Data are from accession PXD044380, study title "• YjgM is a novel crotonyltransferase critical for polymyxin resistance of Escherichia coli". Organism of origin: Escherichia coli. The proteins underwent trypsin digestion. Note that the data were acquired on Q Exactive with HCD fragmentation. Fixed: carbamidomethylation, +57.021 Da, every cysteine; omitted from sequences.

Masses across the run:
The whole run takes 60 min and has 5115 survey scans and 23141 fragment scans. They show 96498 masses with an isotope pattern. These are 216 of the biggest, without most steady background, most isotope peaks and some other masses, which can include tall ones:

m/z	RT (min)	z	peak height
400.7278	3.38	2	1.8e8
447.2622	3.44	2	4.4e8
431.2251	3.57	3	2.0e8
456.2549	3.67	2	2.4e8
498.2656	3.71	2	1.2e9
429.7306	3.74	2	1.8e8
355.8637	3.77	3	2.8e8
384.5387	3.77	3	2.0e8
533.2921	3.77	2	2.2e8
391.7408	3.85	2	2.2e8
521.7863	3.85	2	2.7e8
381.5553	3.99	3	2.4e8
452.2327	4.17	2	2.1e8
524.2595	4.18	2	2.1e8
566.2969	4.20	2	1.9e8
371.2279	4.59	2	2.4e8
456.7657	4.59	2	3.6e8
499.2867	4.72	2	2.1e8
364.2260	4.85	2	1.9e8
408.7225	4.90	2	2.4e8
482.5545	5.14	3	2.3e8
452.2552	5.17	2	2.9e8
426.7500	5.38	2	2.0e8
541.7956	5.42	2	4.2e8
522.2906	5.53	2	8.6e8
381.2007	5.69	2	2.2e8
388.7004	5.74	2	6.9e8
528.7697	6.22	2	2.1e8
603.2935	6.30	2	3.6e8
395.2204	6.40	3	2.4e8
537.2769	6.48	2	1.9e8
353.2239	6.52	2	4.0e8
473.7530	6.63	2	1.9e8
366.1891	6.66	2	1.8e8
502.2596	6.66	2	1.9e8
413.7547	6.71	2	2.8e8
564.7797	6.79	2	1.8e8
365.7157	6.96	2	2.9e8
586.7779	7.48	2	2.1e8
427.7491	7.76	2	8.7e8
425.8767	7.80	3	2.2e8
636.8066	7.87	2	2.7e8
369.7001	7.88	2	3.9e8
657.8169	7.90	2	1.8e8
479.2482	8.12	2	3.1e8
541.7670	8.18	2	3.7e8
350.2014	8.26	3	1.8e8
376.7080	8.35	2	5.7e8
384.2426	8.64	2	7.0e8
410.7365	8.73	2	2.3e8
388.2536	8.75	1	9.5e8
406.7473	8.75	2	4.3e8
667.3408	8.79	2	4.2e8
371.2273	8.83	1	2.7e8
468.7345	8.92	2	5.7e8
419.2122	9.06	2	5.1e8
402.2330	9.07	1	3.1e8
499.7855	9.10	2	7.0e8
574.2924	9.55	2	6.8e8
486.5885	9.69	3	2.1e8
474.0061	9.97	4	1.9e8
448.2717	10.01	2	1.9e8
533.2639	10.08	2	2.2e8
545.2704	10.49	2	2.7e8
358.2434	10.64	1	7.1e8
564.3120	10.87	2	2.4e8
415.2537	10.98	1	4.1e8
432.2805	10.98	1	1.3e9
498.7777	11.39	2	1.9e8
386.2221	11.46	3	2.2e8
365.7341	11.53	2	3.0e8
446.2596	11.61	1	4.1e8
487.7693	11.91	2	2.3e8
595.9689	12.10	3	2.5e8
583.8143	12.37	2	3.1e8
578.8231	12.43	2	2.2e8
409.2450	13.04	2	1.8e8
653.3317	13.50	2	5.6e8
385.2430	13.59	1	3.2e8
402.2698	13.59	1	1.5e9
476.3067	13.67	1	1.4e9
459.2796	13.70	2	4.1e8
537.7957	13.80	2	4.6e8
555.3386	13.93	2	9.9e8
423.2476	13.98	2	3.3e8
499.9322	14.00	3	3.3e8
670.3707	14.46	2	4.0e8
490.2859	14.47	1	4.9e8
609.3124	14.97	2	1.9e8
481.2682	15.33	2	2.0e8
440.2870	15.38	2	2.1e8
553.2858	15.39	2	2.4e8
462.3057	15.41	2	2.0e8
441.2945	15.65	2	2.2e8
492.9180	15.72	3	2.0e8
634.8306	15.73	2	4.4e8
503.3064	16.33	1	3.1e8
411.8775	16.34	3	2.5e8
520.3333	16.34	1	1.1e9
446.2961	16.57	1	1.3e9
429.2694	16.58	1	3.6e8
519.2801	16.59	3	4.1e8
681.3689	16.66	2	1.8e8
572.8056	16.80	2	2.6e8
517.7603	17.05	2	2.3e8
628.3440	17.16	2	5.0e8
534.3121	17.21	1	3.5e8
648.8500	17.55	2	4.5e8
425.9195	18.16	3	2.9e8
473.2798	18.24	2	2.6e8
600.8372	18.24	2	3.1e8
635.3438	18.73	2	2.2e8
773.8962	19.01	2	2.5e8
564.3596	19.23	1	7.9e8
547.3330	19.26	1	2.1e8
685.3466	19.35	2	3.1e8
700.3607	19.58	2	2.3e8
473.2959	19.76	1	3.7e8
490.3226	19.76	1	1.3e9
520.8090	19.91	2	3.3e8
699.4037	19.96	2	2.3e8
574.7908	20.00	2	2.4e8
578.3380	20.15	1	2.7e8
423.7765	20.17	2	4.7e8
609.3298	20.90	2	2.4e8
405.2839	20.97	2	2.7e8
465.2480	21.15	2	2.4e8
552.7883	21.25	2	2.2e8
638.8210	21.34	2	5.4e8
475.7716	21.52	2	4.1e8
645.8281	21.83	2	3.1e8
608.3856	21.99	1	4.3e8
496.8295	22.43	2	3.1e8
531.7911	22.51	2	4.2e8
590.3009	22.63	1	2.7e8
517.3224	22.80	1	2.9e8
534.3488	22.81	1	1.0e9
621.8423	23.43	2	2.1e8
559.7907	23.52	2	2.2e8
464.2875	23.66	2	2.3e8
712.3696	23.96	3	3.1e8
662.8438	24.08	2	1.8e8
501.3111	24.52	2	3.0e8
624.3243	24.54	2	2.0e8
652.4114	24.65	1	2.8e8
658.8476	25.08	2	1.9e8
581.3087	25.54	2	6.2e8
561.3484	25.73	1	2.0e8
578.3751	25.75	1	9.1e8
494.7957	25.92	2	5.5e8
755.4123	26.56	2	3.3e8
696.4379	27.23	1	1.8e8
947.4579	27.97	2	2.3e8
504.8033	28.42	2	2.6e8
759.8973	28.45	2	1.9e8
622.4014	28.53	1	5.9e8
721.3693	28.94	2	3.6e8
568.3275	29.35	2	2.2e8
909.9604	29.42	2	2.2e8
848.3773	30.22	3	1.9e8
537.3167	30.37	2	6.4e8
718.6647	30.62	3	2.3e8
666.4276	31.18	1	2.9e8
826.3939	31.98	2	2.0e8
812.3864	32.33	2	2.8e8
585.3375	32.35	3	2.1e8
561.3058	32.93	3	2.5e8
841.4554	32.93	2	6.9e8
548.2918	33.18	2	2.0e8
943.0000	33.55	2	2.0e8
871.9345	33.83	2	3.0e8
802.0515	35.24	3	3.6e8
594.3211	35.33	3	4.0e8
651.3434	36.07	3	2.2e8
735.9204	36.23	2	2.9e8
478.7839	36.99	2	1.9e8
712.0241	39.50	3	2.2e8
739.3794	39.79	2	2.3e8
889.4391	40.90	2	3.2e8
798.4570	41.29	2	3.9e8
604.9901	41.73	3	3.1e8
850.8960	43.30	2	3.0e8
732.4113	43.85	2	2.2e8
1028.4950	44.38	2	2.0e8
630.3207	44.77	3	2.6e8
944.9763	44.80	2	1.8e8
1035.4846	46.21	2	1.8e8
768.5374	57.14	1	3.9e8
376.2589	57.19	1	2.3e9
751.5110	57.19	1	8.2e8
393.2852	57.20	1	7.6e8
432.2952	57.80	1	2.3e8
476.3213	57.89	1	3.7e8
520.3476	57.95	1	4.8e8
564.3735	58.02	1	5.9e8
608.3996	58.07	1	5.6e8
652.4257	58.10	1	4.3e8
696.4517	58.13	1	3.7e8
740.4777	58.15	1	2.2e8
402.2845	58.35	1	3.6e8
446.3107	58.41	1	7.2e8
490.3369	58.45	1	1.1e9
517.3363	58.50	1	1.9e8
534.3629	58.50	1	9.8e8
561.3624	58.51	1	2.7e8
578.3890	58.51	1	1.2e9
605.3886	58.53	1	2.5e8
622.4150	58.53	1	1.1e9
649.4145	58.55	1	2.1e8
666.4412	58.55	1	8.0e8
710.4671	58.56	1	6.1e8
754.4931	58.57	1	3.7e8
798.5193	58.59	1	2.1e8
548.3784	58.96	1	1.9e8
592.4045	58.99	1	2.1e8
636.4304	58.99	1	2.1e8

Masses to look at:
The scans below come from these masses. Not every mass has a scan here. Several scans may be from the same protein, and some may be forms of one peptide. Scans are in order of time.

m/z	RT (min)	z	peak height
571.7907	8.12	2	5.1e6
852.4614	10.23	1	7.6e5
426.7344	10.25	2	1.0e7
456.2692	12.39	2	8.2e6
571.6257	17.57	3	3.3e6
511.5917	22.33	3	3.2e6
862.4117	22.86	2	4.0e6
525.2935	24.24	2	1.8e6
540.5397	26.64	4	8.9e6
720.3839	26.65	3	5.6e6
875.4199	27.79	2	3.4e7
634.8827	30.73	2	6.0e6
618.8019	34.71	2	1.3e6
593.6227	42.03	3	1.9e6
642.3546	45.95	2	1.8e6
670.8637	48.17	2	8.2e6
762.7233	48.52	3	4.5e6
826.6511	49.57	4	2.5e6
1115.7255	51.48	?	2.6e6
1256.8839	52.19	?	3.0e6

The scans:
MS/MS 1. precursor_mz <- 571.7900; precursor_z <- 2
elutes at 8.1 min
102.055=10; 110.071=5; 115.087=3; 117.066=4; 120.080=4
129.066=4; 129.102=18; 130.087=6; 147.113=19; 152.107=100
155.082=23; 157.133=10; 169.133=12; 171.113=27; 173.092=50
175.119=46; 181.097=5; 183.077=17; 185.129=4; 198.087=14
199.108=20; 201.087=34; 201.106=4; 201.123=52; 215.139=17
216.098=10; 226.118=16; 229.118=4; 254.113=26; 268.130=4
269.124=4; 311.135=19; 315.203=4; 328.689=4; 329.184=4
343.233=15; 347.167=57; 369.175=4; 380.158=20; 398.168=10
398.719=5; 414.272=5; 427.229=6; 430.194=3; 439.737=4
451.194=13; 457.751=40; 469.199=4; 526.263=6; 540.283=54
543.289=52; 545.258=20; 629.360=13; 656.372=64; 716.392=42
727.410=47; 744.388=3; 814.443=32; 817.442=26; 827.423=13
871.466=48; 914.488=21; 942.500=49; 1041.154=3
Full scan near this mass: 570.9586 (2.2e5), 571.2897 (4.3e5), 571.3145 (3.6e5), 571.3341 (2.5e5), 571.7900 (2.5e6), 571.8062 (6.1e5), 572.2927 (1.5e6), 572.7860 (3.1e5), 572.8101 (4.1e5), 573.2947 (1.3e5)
Assignments:
a1: 102.055
int(AG): 129.066
int(AL-CO): 157.133
a2: 173.092
y1: 175.119
b2-H2O: 183.077
int(AL): 185.129
int(AGS-H2O): 198.087
b2: 201.087
int(AGS): 216.098
b3-H2O: 254.113
b4-H2O: 311.135
y5²⁺: 328.689
int(GSAL): 329.184
y3: 347.167
int(K(cr)GD): 369.175
b5-H2O: 398.168
b9²⁺: 427.229
y4-NH3: 526.263
y4: 543.289
y5: 656.372
y6: 727.410
y7: 814.443
y8: 871.466
y9: 942.500
Best match: EAAGSALK(cr)GDR
Assignment confidence: 0.90

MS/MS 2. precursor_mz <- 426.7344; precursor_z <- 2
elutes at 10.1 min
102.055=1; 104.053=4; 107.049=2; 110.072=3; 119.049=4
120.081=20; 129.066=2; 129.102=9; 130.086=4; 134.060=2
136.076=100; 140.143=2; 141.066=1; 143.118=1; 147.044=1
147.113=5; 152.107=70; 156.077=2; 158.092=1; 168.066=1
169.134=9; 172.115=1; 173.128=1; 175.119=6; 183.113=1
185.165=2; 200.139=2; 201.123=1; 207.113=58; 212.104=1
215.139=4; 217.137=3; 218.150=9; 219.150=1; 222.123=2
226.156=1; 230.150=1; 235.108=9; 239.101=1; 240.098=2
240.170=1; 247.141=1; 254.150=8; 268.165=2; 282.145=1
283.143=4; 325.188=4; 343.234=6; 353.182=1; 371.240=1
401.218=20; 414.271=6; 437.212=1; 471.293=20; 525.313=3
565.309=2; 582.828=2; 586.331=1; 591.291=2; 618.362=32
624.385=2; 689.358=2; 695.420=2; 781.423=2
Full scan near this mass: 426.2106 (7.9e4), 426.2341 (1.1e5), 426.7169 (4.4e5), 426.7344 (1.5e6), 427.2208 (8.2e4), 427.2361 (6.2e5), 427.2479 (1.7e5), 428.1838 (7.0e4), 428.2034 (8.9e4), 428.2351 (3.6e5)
Assignments:
imm. F: 120.081
y1-H2O: 129.102
y1-NH3: 130.086
imm. Y: 136.076
y1: 147.113
y2-H2O: 200.139
y2-NH3: 201.123
a2: 207.113
y2: 218.150
int(GK(cr)-CO): 226.156
b2: 235.108
int(K(cr)A-CO): 240.170
int(GK(cr)): 254.150
int(K(cr)A): 268.165
int(GK(cr)A): 325.188
int(FGK(cr)): 401.218
y3: 414.271
y4: 471.293
y5: 618.362
y6: 781.423
Best match: AYFGK(cr)AK
Assignment confidence: 0.99

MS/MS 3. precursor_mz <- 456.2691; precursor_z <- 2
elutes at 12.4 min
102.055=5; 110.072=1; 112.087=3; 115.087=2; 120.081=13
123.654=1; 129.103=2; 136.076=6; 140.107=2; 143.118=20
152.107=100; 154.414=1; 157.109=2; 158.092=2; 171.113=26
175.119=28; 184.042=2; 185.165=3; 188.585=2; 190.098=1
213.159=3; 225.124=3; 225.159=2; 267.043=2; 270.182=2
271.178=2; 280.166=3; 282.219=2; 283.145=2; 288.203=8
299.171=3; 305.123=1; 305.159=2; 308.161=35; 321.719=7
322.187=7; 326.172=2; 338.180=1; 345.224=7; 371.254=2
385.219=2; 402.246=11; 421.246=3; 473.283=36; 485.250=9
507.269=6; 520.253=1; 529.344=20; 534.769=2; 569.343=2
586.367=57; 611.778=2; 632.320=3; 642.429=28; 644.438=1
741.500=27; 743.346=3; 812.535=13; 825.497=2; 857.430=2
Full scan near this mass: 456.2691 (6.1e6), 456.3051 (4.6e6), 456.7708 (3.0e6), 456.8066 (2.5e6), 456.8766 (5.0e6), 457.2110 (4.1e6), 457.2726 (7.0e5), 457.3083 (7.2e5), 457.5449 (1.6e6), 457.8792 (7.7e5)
Assignments:
a1: 102.055
imm. R-NH3: 112.087
y1-H2O: 157.109
y1-NH3: 158.092
y1: 175.119
y2-NH3: 271.178
y2: 288.203
int(LAN): 299.171
b2-H2O: 308.161
b2: 326.172
y3-NH3: 385.219
y3: 402.246
b3-H2O: 421.246
y4: 473.283
y5-NH3: 569.343
y5: 586.367
Best match: EK(cr)LANLR
Assignment confidence: 0.95

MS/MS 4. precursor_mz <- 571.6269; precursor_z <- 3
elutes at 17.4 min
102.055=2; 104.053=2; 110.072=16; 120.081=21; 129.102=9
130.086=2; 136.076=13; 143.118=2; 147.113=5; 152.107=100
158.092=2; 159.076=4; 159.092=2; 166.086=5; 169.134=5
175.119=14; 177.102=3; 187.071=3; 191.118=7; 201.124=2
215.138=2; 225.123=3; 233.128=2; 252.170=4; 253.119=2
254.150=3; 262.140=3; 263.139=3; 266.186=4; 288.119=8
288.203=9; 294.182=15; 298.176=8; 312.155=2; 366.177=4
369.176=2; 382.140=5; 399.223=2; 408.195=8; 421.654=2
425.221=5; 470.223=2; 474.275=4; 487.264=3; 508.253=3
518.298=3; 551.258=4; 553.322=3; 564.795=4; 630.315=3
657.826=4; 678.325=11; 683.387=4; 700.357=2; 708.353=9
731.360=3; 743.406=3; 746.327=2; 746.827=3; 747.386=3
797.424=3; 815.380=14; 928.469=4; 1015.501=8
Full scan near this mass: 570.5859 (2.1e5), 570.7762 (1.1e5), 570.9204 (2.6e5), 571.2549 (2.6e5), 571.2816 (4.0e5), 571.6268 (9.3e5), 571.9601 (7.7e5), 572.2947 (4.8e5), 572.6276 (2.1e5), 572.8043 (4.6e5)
Assignments:
imm. E: 102.055
imm. H: 110.072
y1-NH3: 158.092
y1: 175.119
int(TGE): 288.119
y2: 288.203
b2: 298.176
b3: 399.223
y6²⁺: 408.195
y8²⁺: 508.253
y4: 518.298
y9²⁺: 564.795
y11²⁺: 657.826
y5: 678.325
y12²⁺: 708.353
y6: 815.380
y7: 928.469
y8: 1015.501
Best match: TK(cr)TGELSIHCTELR
Assignment confidence: 0.99

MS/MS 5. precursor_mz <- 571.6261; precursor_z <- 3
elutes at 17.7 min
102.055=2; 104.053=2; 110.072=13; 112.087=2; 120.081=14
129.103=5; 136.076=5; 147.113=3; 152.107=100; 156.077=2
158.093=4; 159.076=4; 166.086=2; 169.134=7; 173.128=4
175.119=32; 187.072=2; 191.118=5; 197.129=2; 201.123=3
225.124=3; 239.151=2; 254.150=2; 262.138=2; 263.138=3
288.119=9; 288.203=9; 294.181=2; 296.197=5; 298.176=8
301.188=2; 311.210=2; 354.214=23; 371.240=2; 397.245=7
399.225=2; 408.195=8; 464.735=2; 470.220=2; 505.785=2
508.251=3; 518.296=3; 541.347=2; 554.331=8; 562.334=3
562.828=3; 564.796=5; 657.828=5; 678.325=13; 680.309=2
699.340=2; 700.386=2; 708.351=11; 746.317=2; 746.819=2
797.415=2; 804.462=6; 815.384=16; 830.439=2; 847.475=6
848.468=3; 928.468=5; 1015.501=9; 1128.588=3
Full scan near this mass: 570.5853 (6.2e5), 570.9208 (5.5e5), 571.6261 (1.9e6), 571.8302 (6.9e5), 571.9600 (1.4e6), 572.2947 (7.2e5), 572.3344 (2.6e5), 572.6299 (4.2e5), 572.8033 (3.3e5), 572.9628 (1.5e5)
Same precursor as scan 4 and at about the same time. The peaks in common include scan 4's y6, y6²⁺, y7, y8, y8²⁺, y9²⁺, y11²⁺ and y12²⁺.
Assignments:
imm. E: 102.055
imm. H: 110.072
imm. R-NH3: 112.087
y1-NH3: 158.093
y1: 175.119
int(TGE): 288.119
y2: 288.203
b2: 298.176
b3: 399.225
y6²⁺: 408.195
y7²⁺: 464.735
y8²⁺: 508.251
y4: 518.296
y9²⁺: 564.796
y11²⁺: 657.828
y5: 678.325
y12-H2O²⁺: 699.340
y12²⁺: 708.351
y13-H2O²⁺: 797.415
y6: 815.384
y7: 928.468
y8: 1015.501
y9: 1128.588
Best match: TK(cr)TGELSIHCTELR
Assignment confidence: 0.99

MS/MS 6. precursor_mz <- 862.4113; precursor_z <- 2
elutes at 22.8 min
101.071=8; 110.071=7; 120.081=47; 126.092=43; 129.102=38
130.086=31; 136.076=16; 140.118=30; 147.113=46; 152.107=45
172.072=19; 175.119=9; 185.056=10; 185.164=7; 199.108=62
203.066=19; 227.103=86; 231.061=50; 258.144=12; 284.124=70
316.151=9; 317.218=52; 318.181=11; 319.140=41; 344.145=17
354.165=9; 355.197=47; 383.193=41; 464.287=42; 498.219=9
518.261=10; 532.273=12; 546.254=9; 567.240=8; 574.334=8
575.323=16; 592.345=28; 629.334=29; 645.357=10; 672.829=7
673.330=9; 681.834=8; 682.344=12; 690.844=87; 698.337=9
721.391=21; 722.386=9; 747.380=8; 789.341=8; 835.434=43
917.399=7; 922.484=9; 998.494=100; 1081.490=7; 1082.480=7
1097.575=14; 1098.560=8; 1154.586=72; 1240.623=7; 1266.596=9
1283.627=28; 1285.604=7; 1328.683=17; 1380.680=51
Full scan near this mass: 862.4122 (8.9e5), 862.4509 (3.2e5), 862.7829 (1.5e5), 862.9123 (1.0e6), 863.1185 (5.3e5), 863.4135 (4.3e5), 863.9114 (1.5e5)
Assignments:
imm. Q: 101.071
imm. F: 120.081
imm. K(ac)-NH3: 126.092
y1-H2O: 129.102
y1-NH3: 130.086
imm. Y: 136.076
y1: 147.113
int(PE-CO): 199.108
a2: 203.066
int(PE): 227.103
b2: 231.061
int(PEG): 284.124
a3: 316.151
y2: 317.218
int(FK(ac)): 318.181
b3: 344.145
int(PEGV): 383.193
y3: 464.287
int(PEGVY): 546.254
y4-H2O: 574.334
y4-NH3: 575.323
y4: 592.345
y11-H2O²⁺: 681.834
y11²⁺: 690.844
y5: 721.391
y12²⁺: 747.380
y6: 835.434
y7: 998.494
y9: 1154.586
y10-NH3: 1266.596
y10: 1283.627
y11: 1380.680
Best match: DDLPEGVYNEQFK(ac)K
Assignment confidence: 0.90

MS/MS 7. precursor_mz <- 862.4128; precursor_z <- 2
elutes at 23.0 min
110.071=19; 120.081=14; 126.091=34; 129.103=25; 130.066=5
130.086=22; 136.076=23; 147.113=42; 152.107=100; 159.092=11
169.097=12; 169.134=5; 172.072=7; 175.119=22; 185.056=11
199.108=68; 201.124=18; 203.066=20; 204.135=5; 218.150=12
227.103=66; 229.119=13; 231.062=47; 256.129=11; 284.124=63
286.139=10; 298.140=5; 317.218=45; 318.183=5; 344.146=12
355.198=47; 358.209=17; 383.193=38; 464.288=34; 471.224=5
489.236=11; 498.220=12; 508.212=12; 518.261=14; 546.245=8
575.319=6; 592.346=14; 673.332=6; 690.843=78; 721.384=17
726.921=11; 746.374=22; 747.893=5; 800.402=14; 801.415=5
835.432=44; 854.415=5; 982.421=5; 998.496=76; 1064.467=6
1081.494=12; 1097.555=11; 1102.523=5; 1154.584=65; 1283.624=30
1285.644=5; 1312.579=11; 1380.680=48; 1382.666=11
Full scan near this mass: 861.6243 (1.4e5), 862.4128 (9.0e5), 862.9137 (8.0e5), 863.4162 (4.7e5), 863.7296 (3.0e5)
Same precursor as scan 6 and at about the same time. Recurring here: scan 6's y4, y5, y6, y7, y9, y10, y11 and y11²⁺.
Assignments:
imm. F: 120.081
imm. K(ac)-NH3: 126.091
y1-H2O: 129.103
y1-NH3: 130.086
imm. Y: 136.076
y1: 147.113
int(PE-CO): 199.108
int(DL-CO): 201.124
a2: 203.066
int(PE): 227.103
int(DL): 229.119
b2: 231.062
int(PEG): 284.124
int(EGV): 286.139
y2: 317.218
int(FK(ac)): 318.183
b3: 344.146
int(PEGV): 383.193
y3: 464.288
y4-NH3: 575.319
y4: 592.346
y11²⁺: 690.843
y5: 721.384
y6: 835.432
y7: 998.496
y8: 1097.555
y9: 1154.584
y10: 1283.624
y11: 1380.680
Best match: DDLPEGVYNEQFK(ac)K
Assignment confidence: 0.90

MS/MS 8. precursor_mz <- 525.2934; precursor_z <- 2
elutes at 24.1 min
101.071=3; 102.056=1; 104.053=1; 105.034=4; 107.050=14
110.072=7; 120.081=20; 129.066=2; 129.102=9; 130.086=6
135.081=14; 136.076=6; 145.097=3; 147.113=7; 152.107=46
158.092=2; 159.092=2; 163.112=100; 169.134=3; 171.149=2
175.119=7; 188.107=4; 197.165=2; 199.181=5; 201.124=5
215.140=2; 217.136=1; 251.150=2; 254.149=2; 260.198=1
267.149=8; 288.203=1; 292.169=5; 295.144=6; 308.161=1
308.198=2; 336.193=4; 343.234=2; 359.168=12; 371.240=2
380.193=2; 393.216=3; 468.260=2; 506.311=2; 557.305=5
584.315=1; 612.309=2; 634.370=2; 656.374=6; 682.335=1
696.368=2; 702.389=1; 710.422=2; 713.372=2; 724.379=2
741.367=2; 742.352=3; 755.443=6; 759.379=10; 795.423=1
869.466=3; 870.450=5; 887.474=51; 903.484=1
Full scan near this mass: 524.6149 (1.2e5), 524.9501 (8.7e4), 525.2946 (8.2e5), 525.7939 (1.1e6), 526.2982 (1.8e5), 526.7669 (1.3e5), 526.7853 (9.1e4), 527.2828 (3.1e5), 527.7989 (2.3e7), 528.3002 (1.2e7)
Assignments:
imm. E: 102.056
imm. F: 120.081
y1-NH3: 158.092
y1: 175.119
a2: 267.149
b2: 295.144
y2: 371.240
y4: 557.305
y5: 656.374
y6: 755.443
Best match: FFVVGEK(cr)R
Assignment confidence: 0.80

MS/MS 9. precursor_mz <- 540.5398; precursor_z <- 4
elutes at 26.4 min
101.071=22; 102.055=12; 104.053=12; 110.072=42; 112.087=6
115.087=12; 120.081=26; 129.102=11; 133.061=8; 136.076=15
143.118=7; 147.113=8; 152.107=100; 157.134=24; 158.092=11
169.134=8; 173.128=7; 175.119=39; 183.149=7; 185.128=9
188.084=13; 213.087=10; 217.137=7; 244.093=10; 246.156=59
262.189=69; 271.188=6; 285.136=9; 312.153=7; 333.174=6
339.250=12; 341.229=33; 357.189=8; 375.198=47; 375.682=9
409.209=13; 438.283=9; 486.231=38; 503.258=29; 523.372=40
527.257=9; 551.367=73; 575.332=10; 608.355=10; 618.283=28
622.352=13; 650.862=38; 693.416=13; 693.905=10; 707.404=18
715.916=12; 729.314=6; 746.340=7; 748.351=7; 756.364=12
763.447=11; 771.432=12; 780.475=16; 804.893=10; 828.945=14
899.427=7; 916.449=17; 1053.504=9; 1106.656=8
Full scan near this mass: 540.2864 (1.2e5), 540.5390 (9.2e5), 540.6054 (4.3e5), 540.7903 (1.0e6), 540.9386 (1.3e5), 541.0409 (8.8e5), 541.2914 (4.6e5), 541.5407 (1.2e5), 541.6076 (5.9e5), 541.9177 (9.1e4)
Assignments:
imm. Q: 101.071
imm. E: 102.055
imm. H: 110.072
imm. R-NH3: 112.087
imm. F: 120.081
a2: 157.134
y1-NH3: 158.092
y1: 175.119
b2: 185.128
int(PD): 213.087
int(QD): 244.093
y2: 246.156
int(FH): 285.136
int(DK(cr)): 312.153
b3: 341.229
y3-H2O: 357.189
y3: 375.198
int(PDK(cr)): 409.209
b4: 438.283
y4-NH3: 486.231
y4: 503.258
a5: 523.372
y9²⁺: 527.257
b5: 551.367
y5: 618.283
b10²⁺: 622.352
b11²⁺: 650.862
b12²⁺: 707.404
y6-NH3: 729.314
y6: 746.340
y12²⁺: 756.364
b7: 763.447
b13²⁺: 771.432
y13²⁺: 804.893
b14²⁺: 828.945
y8-NH3: 899.427
y8: 916.449
y9: 1053.504
Best match: ALRPLPDK(cr)FHGLQDQEAR
Assignment confidence: 0.99

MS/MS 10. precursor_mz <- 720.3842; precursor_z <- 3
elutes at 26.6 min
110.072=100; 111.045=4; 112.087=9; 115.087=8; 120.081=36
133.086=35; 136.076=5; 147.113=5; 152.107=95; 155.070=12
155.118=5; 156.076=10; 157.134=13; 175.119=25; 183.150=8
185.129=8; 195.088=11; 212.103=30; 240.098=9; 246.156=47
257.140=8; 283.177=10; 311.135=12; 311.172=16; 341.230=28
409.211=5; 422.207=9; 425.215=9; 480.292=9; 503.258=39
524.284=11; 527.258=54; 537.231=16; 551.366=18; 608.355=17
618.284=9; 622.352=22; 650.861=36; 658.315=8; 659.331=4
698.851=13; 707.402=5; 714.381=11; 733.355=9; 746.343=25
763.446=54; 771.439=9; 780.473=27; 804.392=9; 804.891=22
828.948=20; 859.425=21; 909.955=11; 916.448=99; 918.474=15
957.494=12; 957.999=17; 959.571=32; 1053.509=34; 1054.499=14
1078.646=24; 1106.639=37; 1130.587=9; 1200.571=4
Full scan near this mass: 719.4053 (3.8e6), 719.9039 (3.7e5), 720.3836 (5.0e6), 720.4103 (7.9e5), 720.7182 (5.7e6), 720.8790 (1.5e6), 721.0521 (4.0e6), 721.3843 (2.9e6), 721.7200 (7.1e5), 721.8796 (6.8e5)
Same neutral mass as scan 9, in a different charge state and at about the same time. The peaks in common include scan 9's y2, y4, y5, y6, y8, y9, y9²⁺ and y13²⁺.
Assignments:
imm. H: 110.072
imm. R-NH3: 112.087
imm. F: 120.081
a2: 157.134
y1: 175.119
b2: 185.129
int(HG): 195.088
y2: 246.156
b3: 341.230
int(PDK(cr)): 409.211
b8²⁺: 480.292
y4: 503.258
y9²⁺: 527.258
b5: 551.366
y5: 618.284
b10²⁺: 622.352
b11²⁺: 650.861
y11²⁺: 698.851
b12²⁺: 707.402
p-H2O³⁺: 714.381
y6: 746.343
b7: 763.446
b13²⁺: 771.439
y13²⁺: 804.891
b14²⁺: 828.948
y7: 859.425
y15²⁺: 909.955
y8: 916.448
b16²⁺: 957.494
b16²⁺ M+1: 957.999
b8: 959.571
y9: 1053.509
a9: 1078.646
b9: 1106.639
y10: 1200.571
Best match: ALRPLPDK(cr)FHGLQDQEAR
Assignment confidence: 0.99

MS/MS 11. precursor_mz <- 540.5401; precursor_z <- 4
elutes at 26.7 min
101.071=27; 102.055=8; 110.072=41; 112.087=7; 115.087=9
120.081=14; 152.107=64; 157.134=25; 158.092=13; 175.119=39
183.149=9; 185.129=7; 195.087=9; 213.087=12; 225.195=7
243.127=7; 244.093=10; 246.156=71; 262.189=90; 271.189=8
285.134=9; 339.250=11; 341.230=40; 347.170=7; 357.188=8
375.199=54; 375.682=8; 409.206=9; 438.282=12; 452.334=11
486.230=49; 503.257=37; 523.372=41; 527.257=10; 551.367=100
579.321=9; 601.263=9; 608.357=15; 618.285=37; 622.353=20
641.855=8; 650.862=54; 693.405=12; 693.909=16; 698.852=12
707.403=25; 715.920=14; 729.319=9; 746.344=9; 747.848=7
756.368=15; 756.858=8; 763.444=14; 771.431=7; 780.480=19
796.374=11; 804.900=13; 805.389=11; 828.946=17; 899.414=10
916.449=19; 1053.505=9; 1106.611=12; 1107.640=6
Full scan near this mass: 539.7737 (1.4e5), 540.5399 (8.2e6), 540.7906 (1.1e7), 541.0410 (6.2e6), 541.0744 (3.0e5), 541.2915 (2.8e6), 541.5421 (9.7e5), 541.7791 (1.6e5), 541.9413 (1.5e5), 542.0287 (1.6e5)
Same neutral mass as scan 10, at another charge and at about the same time. The peaks in common include that scan's y2, y4, y5, y6, y8, y9, y9²⁺ and y11²⁺.
Assignments:
imm. Q: 101.071
imm. E: 102.055
imm. H: 110.072
imm. R-NH3: 112.087
imm. F: 120.081
a2: 157.134
y1-NH3: 158.092
y1: 175.119
b2: 185.129
int(HG): 195.087
int(PD): 213.087
y4-H2O²⁺: 243.127
int(QD): 244.093
y2: 246.156
int(FH): 285.134
b3: 341.230
y3-H2O: 357.188
y3: 375.199
int(PDK(cr)): 409.206
b4: 438.282
y4-NH3: 486.230
y4: 503.257
a5: 523.372
y9²⁺: 527.257
b5: 551.367
y5-NH3: 601.263
y5: 618.285
b10²⁺: 622.353
b11-H2O²⁺: 641.855
b11²⁺: 650.862
y11²⁺: 698.852
b12²⁺: 707.403
y6-NH3: 729.319
y6: 746.344
y12-NH3²⁺: 747.848
y12²⁺: 756.368
b7: 763.444
b13²⁺: 771.431
y13-NH3²⁺: 796.374
b14²⁺: 828.946
y8-NH3: 899.414
y8: 916.449
y9: 1053.505
Best match: ALRPLPDK(cr)FHGLQDQEAR
Assignment confidence: 0.99

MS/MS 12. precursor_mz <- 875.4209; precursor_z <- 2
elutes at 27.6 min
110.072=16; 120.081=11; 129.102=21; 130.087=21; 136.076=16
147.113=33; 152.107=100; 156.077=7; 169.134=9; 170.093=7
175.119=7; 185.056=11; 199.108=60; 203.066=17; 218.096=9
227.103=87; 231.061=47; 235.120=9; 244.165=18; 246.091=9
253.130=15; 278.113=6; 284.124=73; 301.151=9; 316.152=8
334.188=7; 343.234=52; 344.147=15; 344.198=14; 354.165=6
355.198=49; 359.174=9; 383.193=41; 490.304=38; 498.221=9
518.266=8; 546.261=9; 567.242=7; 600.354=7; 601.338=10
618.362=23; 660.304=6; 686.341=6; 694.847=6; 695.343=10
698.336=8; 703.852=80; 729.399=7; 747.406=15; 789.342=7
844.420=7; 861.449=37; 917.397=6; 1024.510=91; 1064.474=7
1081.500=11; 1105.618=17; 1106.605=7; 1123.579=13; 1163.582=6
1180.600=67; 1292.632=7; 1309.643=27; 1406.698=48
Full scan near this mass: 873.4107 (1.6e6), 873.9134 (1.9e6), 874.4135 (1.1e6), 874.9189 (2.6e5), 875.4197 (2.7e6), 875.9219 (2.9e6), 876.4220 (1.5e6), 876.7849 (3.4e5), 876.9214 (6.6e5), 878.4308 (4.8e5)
Compared with scan 7, the neutral mass is about 26.02 Da heavier. Shared peaks include that scan's b2, b3 and y1. Shifted by that mass: that scan's y2 to 343.234, y3 to 490.304, y4 to 618.362, y5 to 747.406, y6 to 861.449.
Assignments:
imm. F: 120.081
y1-H2O: 129.102
y1-NH3: 130.087
imm. Y: 136.076
y1: 147.113
int(PE-CO): 199.108
a2: 203.066
int(PE): 227.103
b2: 231.061
int(YN): 278.113
int(PEG): 284.124
a3: 316.152
y2: 343.234
b3: 344.147
int(FK(cr)): 344.198
int(PEGV): 383.193
y3: 490.304
y4-H2O: 600.354
y4-NH3: 601.338
y4: 618.362
int(PEGVYN): 660.304
y11-H2O²⁺: 694.847
y11-NH3²⁺: 695.343
y11²⁺: 703.852
y5-H2O: 729.399
y5: 747.406
y6-NH3: 844.420
y6: 861.449
y7: 1024.510
y8: 1123.579
y9-NH3: 1163.582
y9: 1180.600
y10: 1309.643
y11: 1406.698
Best match: DDLPEGVYNEQFK(cr)K
Assignment confidence: 0.99

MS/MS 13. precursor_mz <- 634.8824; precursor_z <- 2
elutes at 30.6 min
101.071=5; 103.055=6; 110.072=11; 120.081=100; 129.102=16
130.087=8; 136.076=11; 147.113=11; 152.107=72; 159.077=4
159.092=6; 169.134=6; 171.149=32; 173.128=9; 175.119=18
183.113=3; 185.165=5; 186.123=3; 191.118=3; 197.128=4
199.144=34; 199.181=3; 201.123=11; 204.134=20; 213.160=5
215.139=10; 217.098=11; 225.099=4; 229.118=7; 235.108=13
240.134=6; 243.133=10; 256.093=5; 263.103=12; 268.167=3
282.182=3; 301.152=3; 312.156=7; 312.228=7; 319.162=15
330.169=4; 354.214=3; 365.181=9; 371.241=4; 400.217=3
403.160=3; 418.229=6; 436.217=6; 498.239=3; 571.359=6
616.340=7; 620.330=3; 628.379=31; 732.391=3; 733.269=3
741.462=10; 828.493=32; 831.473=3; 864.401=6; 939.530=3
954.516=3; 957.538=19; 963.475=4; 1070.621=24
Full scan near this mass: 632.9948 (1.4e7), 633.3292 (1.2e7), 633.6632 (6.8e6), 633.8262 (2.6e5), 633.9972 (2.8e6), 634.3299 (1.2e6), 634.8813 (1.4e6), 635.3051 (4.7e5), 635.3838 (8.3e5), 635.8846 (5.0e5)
Assignments:
a2: 171.149
y1: 175.119
b2: 199.144
int(LES-H2O): 312.156
b3: 312.228
int(LES): 330.169
y2-NH3: 354.214
y2: 371.241
y4: 571.359
y5: 628.379
y6: 741.462
y7: 828.493
y8-H2O: 939.530
y8: 957.538
y9: 1070.621
Best match: VVLESLGSIK(cr)R
Assignment confidence: 0.99

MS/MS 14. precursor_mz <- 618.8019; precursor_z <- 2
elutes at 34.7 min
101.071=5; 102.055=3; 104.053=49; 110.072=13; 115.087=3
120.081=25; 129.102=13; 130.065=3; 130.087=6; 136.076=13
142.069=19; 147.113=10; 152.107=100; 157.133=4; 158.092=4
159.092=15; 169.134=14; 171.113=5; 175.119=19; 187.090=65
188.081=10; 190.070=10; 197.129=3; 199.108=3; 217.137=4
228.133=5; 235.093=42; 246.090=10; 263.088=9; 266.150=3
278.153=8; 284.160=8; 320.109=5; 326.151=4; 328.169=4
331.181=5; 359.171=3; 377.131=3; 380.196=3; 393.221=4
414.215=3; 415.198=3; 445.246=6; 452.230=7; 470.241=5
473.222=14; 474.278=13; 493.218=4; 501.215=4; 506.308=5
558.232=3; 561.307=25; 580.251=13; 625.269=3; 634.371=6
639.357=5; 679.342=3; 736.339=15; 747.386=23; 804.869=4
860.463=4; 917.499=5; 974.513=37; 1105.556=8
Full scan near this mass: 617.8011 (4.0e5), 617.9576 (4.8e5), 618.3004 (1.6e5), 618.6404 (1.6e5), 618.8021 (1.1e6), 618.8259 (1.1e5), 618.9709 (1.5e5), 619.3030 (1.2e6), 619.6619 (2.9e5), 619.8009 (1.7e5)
Assignments:
imm. M: 104.053
y1-H2O: 129.102
y1-NH3: 130.087
y1: 147.113
imm. W: 159.092
int(GGL): 228.133
a2: 235.093
int(MGG): 246.090
b2: 263.088
y2: 278.153
b3: 320.109
b4: 377.131
int(GGLW): 414.215
int(SK(cr)M): 415.198
int(WSK(cr)-H2O): 452.230
int(WSK(cr)): 470.241
y3: 474.278
y4: 561.307
y5: 747.386
y6: 860.463
y7: 917.499
y8: 974.513
y9: 1105.556
Best match: MMGGLWSK(cr)MK
Assignment confidence: 0.99

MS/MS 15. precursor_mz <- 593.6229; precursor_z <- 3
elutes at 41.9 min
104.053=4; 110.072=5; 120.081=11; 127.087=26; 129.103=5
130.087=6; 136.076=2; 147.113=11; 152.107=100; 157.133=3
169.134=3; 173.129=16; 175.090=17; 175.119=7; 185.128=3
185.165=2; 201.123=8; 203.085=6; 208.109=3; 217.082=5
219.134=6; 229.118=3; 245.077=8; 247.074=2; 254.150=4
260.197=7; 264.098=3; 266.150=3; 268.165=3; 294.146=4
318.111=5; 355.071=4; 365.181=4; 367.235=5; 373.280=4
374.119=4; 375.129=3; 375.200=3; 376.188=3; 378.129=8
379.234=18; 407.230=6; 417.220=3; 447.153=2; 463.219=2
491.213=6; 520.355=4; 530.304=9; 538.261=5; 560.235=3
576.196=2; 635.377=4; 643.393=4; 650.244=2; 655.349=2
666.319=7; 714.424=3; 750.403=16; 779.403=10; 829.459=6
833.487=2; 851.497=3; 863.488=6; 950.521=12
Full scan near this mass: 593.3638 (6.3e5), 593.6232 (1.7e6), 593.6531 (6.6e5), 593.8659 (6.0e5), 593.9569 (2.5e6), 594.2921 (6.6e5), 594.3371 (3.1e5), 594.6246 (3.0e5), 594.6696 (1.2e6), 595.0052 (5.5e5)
Assignments: -
Best match: not identified

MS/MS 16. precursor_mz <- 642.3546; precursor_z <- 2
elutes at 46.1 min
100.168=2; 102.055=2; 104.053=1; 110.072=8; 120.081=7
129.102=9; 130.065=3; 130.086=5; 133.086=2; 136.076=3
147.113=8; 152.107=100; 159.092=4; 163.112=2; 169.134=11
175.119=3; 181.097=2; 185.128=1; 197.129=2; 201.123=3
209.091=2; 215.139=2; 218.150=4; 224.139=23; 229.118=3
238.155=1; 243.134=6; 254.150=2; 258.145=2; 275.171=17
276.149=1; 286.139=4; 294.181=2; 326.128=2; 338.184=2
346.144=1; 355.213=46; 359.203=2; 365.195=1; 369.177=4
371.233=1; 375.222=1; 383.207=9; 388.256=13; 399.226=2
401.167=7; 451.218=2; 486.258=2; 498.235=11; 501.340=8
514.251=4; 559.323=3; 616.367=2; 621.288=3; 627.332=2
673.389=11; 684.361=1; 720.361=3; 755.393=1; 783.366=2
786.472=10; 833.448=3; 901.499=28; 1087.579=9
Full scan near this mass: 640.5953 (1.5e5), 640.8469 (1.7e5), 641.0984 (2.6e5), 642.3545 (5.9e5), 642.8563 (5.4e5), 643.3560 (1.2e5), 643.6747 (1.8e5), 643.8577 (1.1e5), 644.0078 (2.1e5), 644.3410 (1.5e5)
Assignments:
y1-H2O: 129.102
y1-NH3: 130.086
y1: 147.113
imm. W: 159.092
a1: 169.134
y2-NH3: 201.123
y2: 218.150
int(DL): 229.118
y3-NH3: 258.145
y3: 275.171
int(DLG): 286.139
a2: 355.213
b2-H2O: 365.195
y4-NH3: 371.233
b2: 383.207
y4: 388.256
int(LGDI): 399.226
int(DLGD): 401.167
b3: 498.235
y5: 501.340
y6: 616.367
y7: 673.389
b6: 783.366
y8: 786.472
y9: 901.499
y10: 1087.579
Best match: K(cr)WDLGDILGAK
Assignment confidence: 0.99

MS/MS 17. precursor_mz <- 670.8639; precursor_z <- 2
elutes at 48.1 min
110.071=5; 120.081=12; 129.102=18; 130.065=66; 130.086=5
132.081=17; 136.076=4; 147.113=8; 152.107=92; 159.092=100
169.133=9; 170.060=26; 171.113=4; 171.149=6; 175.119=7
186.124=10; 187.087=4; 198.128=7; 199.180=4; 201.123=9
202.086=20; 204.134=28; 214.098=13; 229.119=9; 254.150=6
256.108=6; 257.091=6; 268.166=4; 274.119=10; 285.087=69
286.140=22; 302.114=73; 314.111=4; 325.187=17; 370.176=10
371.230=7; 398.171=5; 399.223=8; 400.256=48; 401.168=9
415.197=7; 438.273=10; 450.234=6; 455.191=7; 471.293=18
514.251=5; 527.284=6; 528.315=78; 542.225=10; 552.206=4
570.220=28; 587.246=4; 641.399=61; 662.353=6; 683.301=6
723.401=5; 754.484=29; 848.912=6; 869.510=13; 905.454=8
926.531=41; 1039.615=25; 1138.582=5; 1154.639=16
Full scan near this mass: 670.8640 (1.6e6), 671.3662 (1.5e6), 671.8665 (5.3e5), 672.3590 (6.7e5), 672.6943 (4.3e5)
Assignments:
y1-H2O: 129.102
y1-NH3: 130.086
y1: 147.113
imm. W: 159.092
int(LG): 171.113
y2-H2O: 186.124
int(DL-CO): 201.123
y2: 204.134
int(DL): 229.119
int(K(cr)G): 254.150
int(AK(cr)): 268.166
a2: 274.119
int(DLG): 286.140
b2: 302.114
int(GAK(cr)): 325.187
int(LGDI): 399.223
y3: 400.256
int(DLGD): 401.168
b3: 415.197
int(LGAK(cr)): 438.273
y4: 471.293
y5: 528.315
b5: 587.246
y6: 641.399
p-NH3²⁺: 662.353
y7: 754.484
y8: 869.510
y9: 926.531
y10: 1039.615
y11: 1154.639
Best match: WDLGDILGAK(cr)GK
Assignment confidence: 0.99

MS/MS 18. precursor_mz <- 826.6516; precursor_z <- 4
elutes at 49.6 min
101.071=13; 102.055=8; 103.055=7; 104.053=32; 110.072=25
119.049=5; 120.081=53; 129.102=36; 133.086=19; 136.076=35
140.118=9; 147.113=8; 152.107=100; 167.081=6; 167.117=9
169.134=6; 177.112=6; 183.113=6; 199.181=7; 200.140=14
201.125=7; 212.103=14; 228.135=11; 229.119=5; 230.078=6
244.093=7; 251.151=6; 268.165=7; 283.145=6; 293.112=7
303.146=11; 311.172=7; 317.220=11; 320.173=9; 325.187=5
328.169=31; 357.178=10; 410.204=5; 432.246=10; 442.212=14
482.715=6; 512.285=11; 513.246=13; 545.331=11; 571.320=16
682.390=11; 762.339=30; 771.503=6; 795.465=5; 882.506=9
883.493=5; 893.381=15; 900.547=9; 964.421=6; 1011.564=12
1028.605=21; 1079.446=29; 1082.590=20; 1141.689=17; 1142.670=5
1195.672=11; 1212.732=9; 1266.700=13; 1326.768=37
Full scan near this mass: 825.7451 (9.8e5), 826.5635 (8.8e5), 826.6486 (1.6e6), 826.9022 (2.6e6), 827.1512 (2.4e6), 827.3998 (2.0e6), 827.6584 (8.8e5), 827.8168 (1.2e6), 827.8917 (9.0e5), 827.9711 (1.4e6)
Assignments:
imm. E: 102.055
imm. M: 104.053
imm. H: 110.072
imm. F: 120.081
y1-H2O: 129.102
imm. Y: 136.076
y1: 147.113
y6³⁺: 228.135
b2-NH3: 303.146
b2: 320.173
b8²⁺: 482.715
y4: 512.285
y6: 682.390
b6: 762.339
y7: 795.465
y8: 882.506
b7: 893.381
b8: 964.421
b9: 1079.446
y10: 1082.590
y11: 1195.672
y12: 1266.700
Best match: YRPETDMADLDNFDSAK(cr)AIAESIGIHVEK
Assignment confidence: 0.99

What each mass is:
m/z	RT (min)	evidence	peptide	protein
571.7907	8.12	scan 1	EAAGSALK(cr)GDR	hemB
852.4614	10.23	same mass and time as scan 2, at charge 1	AYFGK(cr)AK	nuoM
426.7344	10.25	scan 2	AYFGK(cr)AK	nuoM
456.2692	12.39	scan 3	EK(cr)LANLR	lysS
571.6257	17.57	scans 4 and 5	TK(cr)TGELSIHCTELR	lysS
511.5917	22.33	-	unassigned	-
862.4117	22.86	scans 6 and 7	DDLPEGVYNEQFK(ac)K	lysS
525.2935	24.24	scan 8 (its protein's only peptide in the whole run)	FFVVGEK(cr)R (uncertain)	rtcA, if the peptide is right (rests on one peptide)
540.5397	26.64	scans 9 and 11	ALRPLPDK(cr)FHGLQDQEAR	lysS
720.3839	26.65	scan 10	ALRPLPDK(cr)FHGLQDQEAR	lysS
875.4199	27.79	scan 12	DDLPEGVYNEQFK(cr)K	lysS
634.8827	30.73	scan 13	VVLESLGSIK(cr)R	hemB
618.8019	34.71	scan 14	MMGGLWSK(cr)MK	nuoM
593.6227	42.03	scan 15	unassigned	-
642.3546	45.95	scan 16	K(cr)WDLGDILGAK	lysS
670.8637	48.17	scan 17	WDLGDILGAK(cr)GK	lysS
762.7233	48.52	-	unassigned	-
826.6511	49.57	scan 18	YRPETDMADLDNFDSAK(cr)AIAESIGIHVEK	lysS
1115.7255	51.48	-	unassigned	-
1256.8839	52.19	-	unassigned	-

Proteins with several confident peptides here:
- Scans 1 and 13: 2 peptides of Delta-aminolevulinic acid dehydratase (hemB, P0ACB2). These scans cover residues 206-216 and 293-303 of its 324 residues.
- Scans 2 and 14: 2 peptides of NADH-quinone oxidoreductase subunit M (nuoM, P0AFE9). These scans cover residues 373-382 and 443-449 of its 509 residues.
- Scans 3, 4, 5, 6, 7, 9, 10, 11, 12, 16, 17 and 18: 7 peptides of Lysine--tRNA ligase (lysS, P0A8N3). These scans cover residues 24-30, 102-127, 131-144, 149-166 and 336-364 of its 505 residues.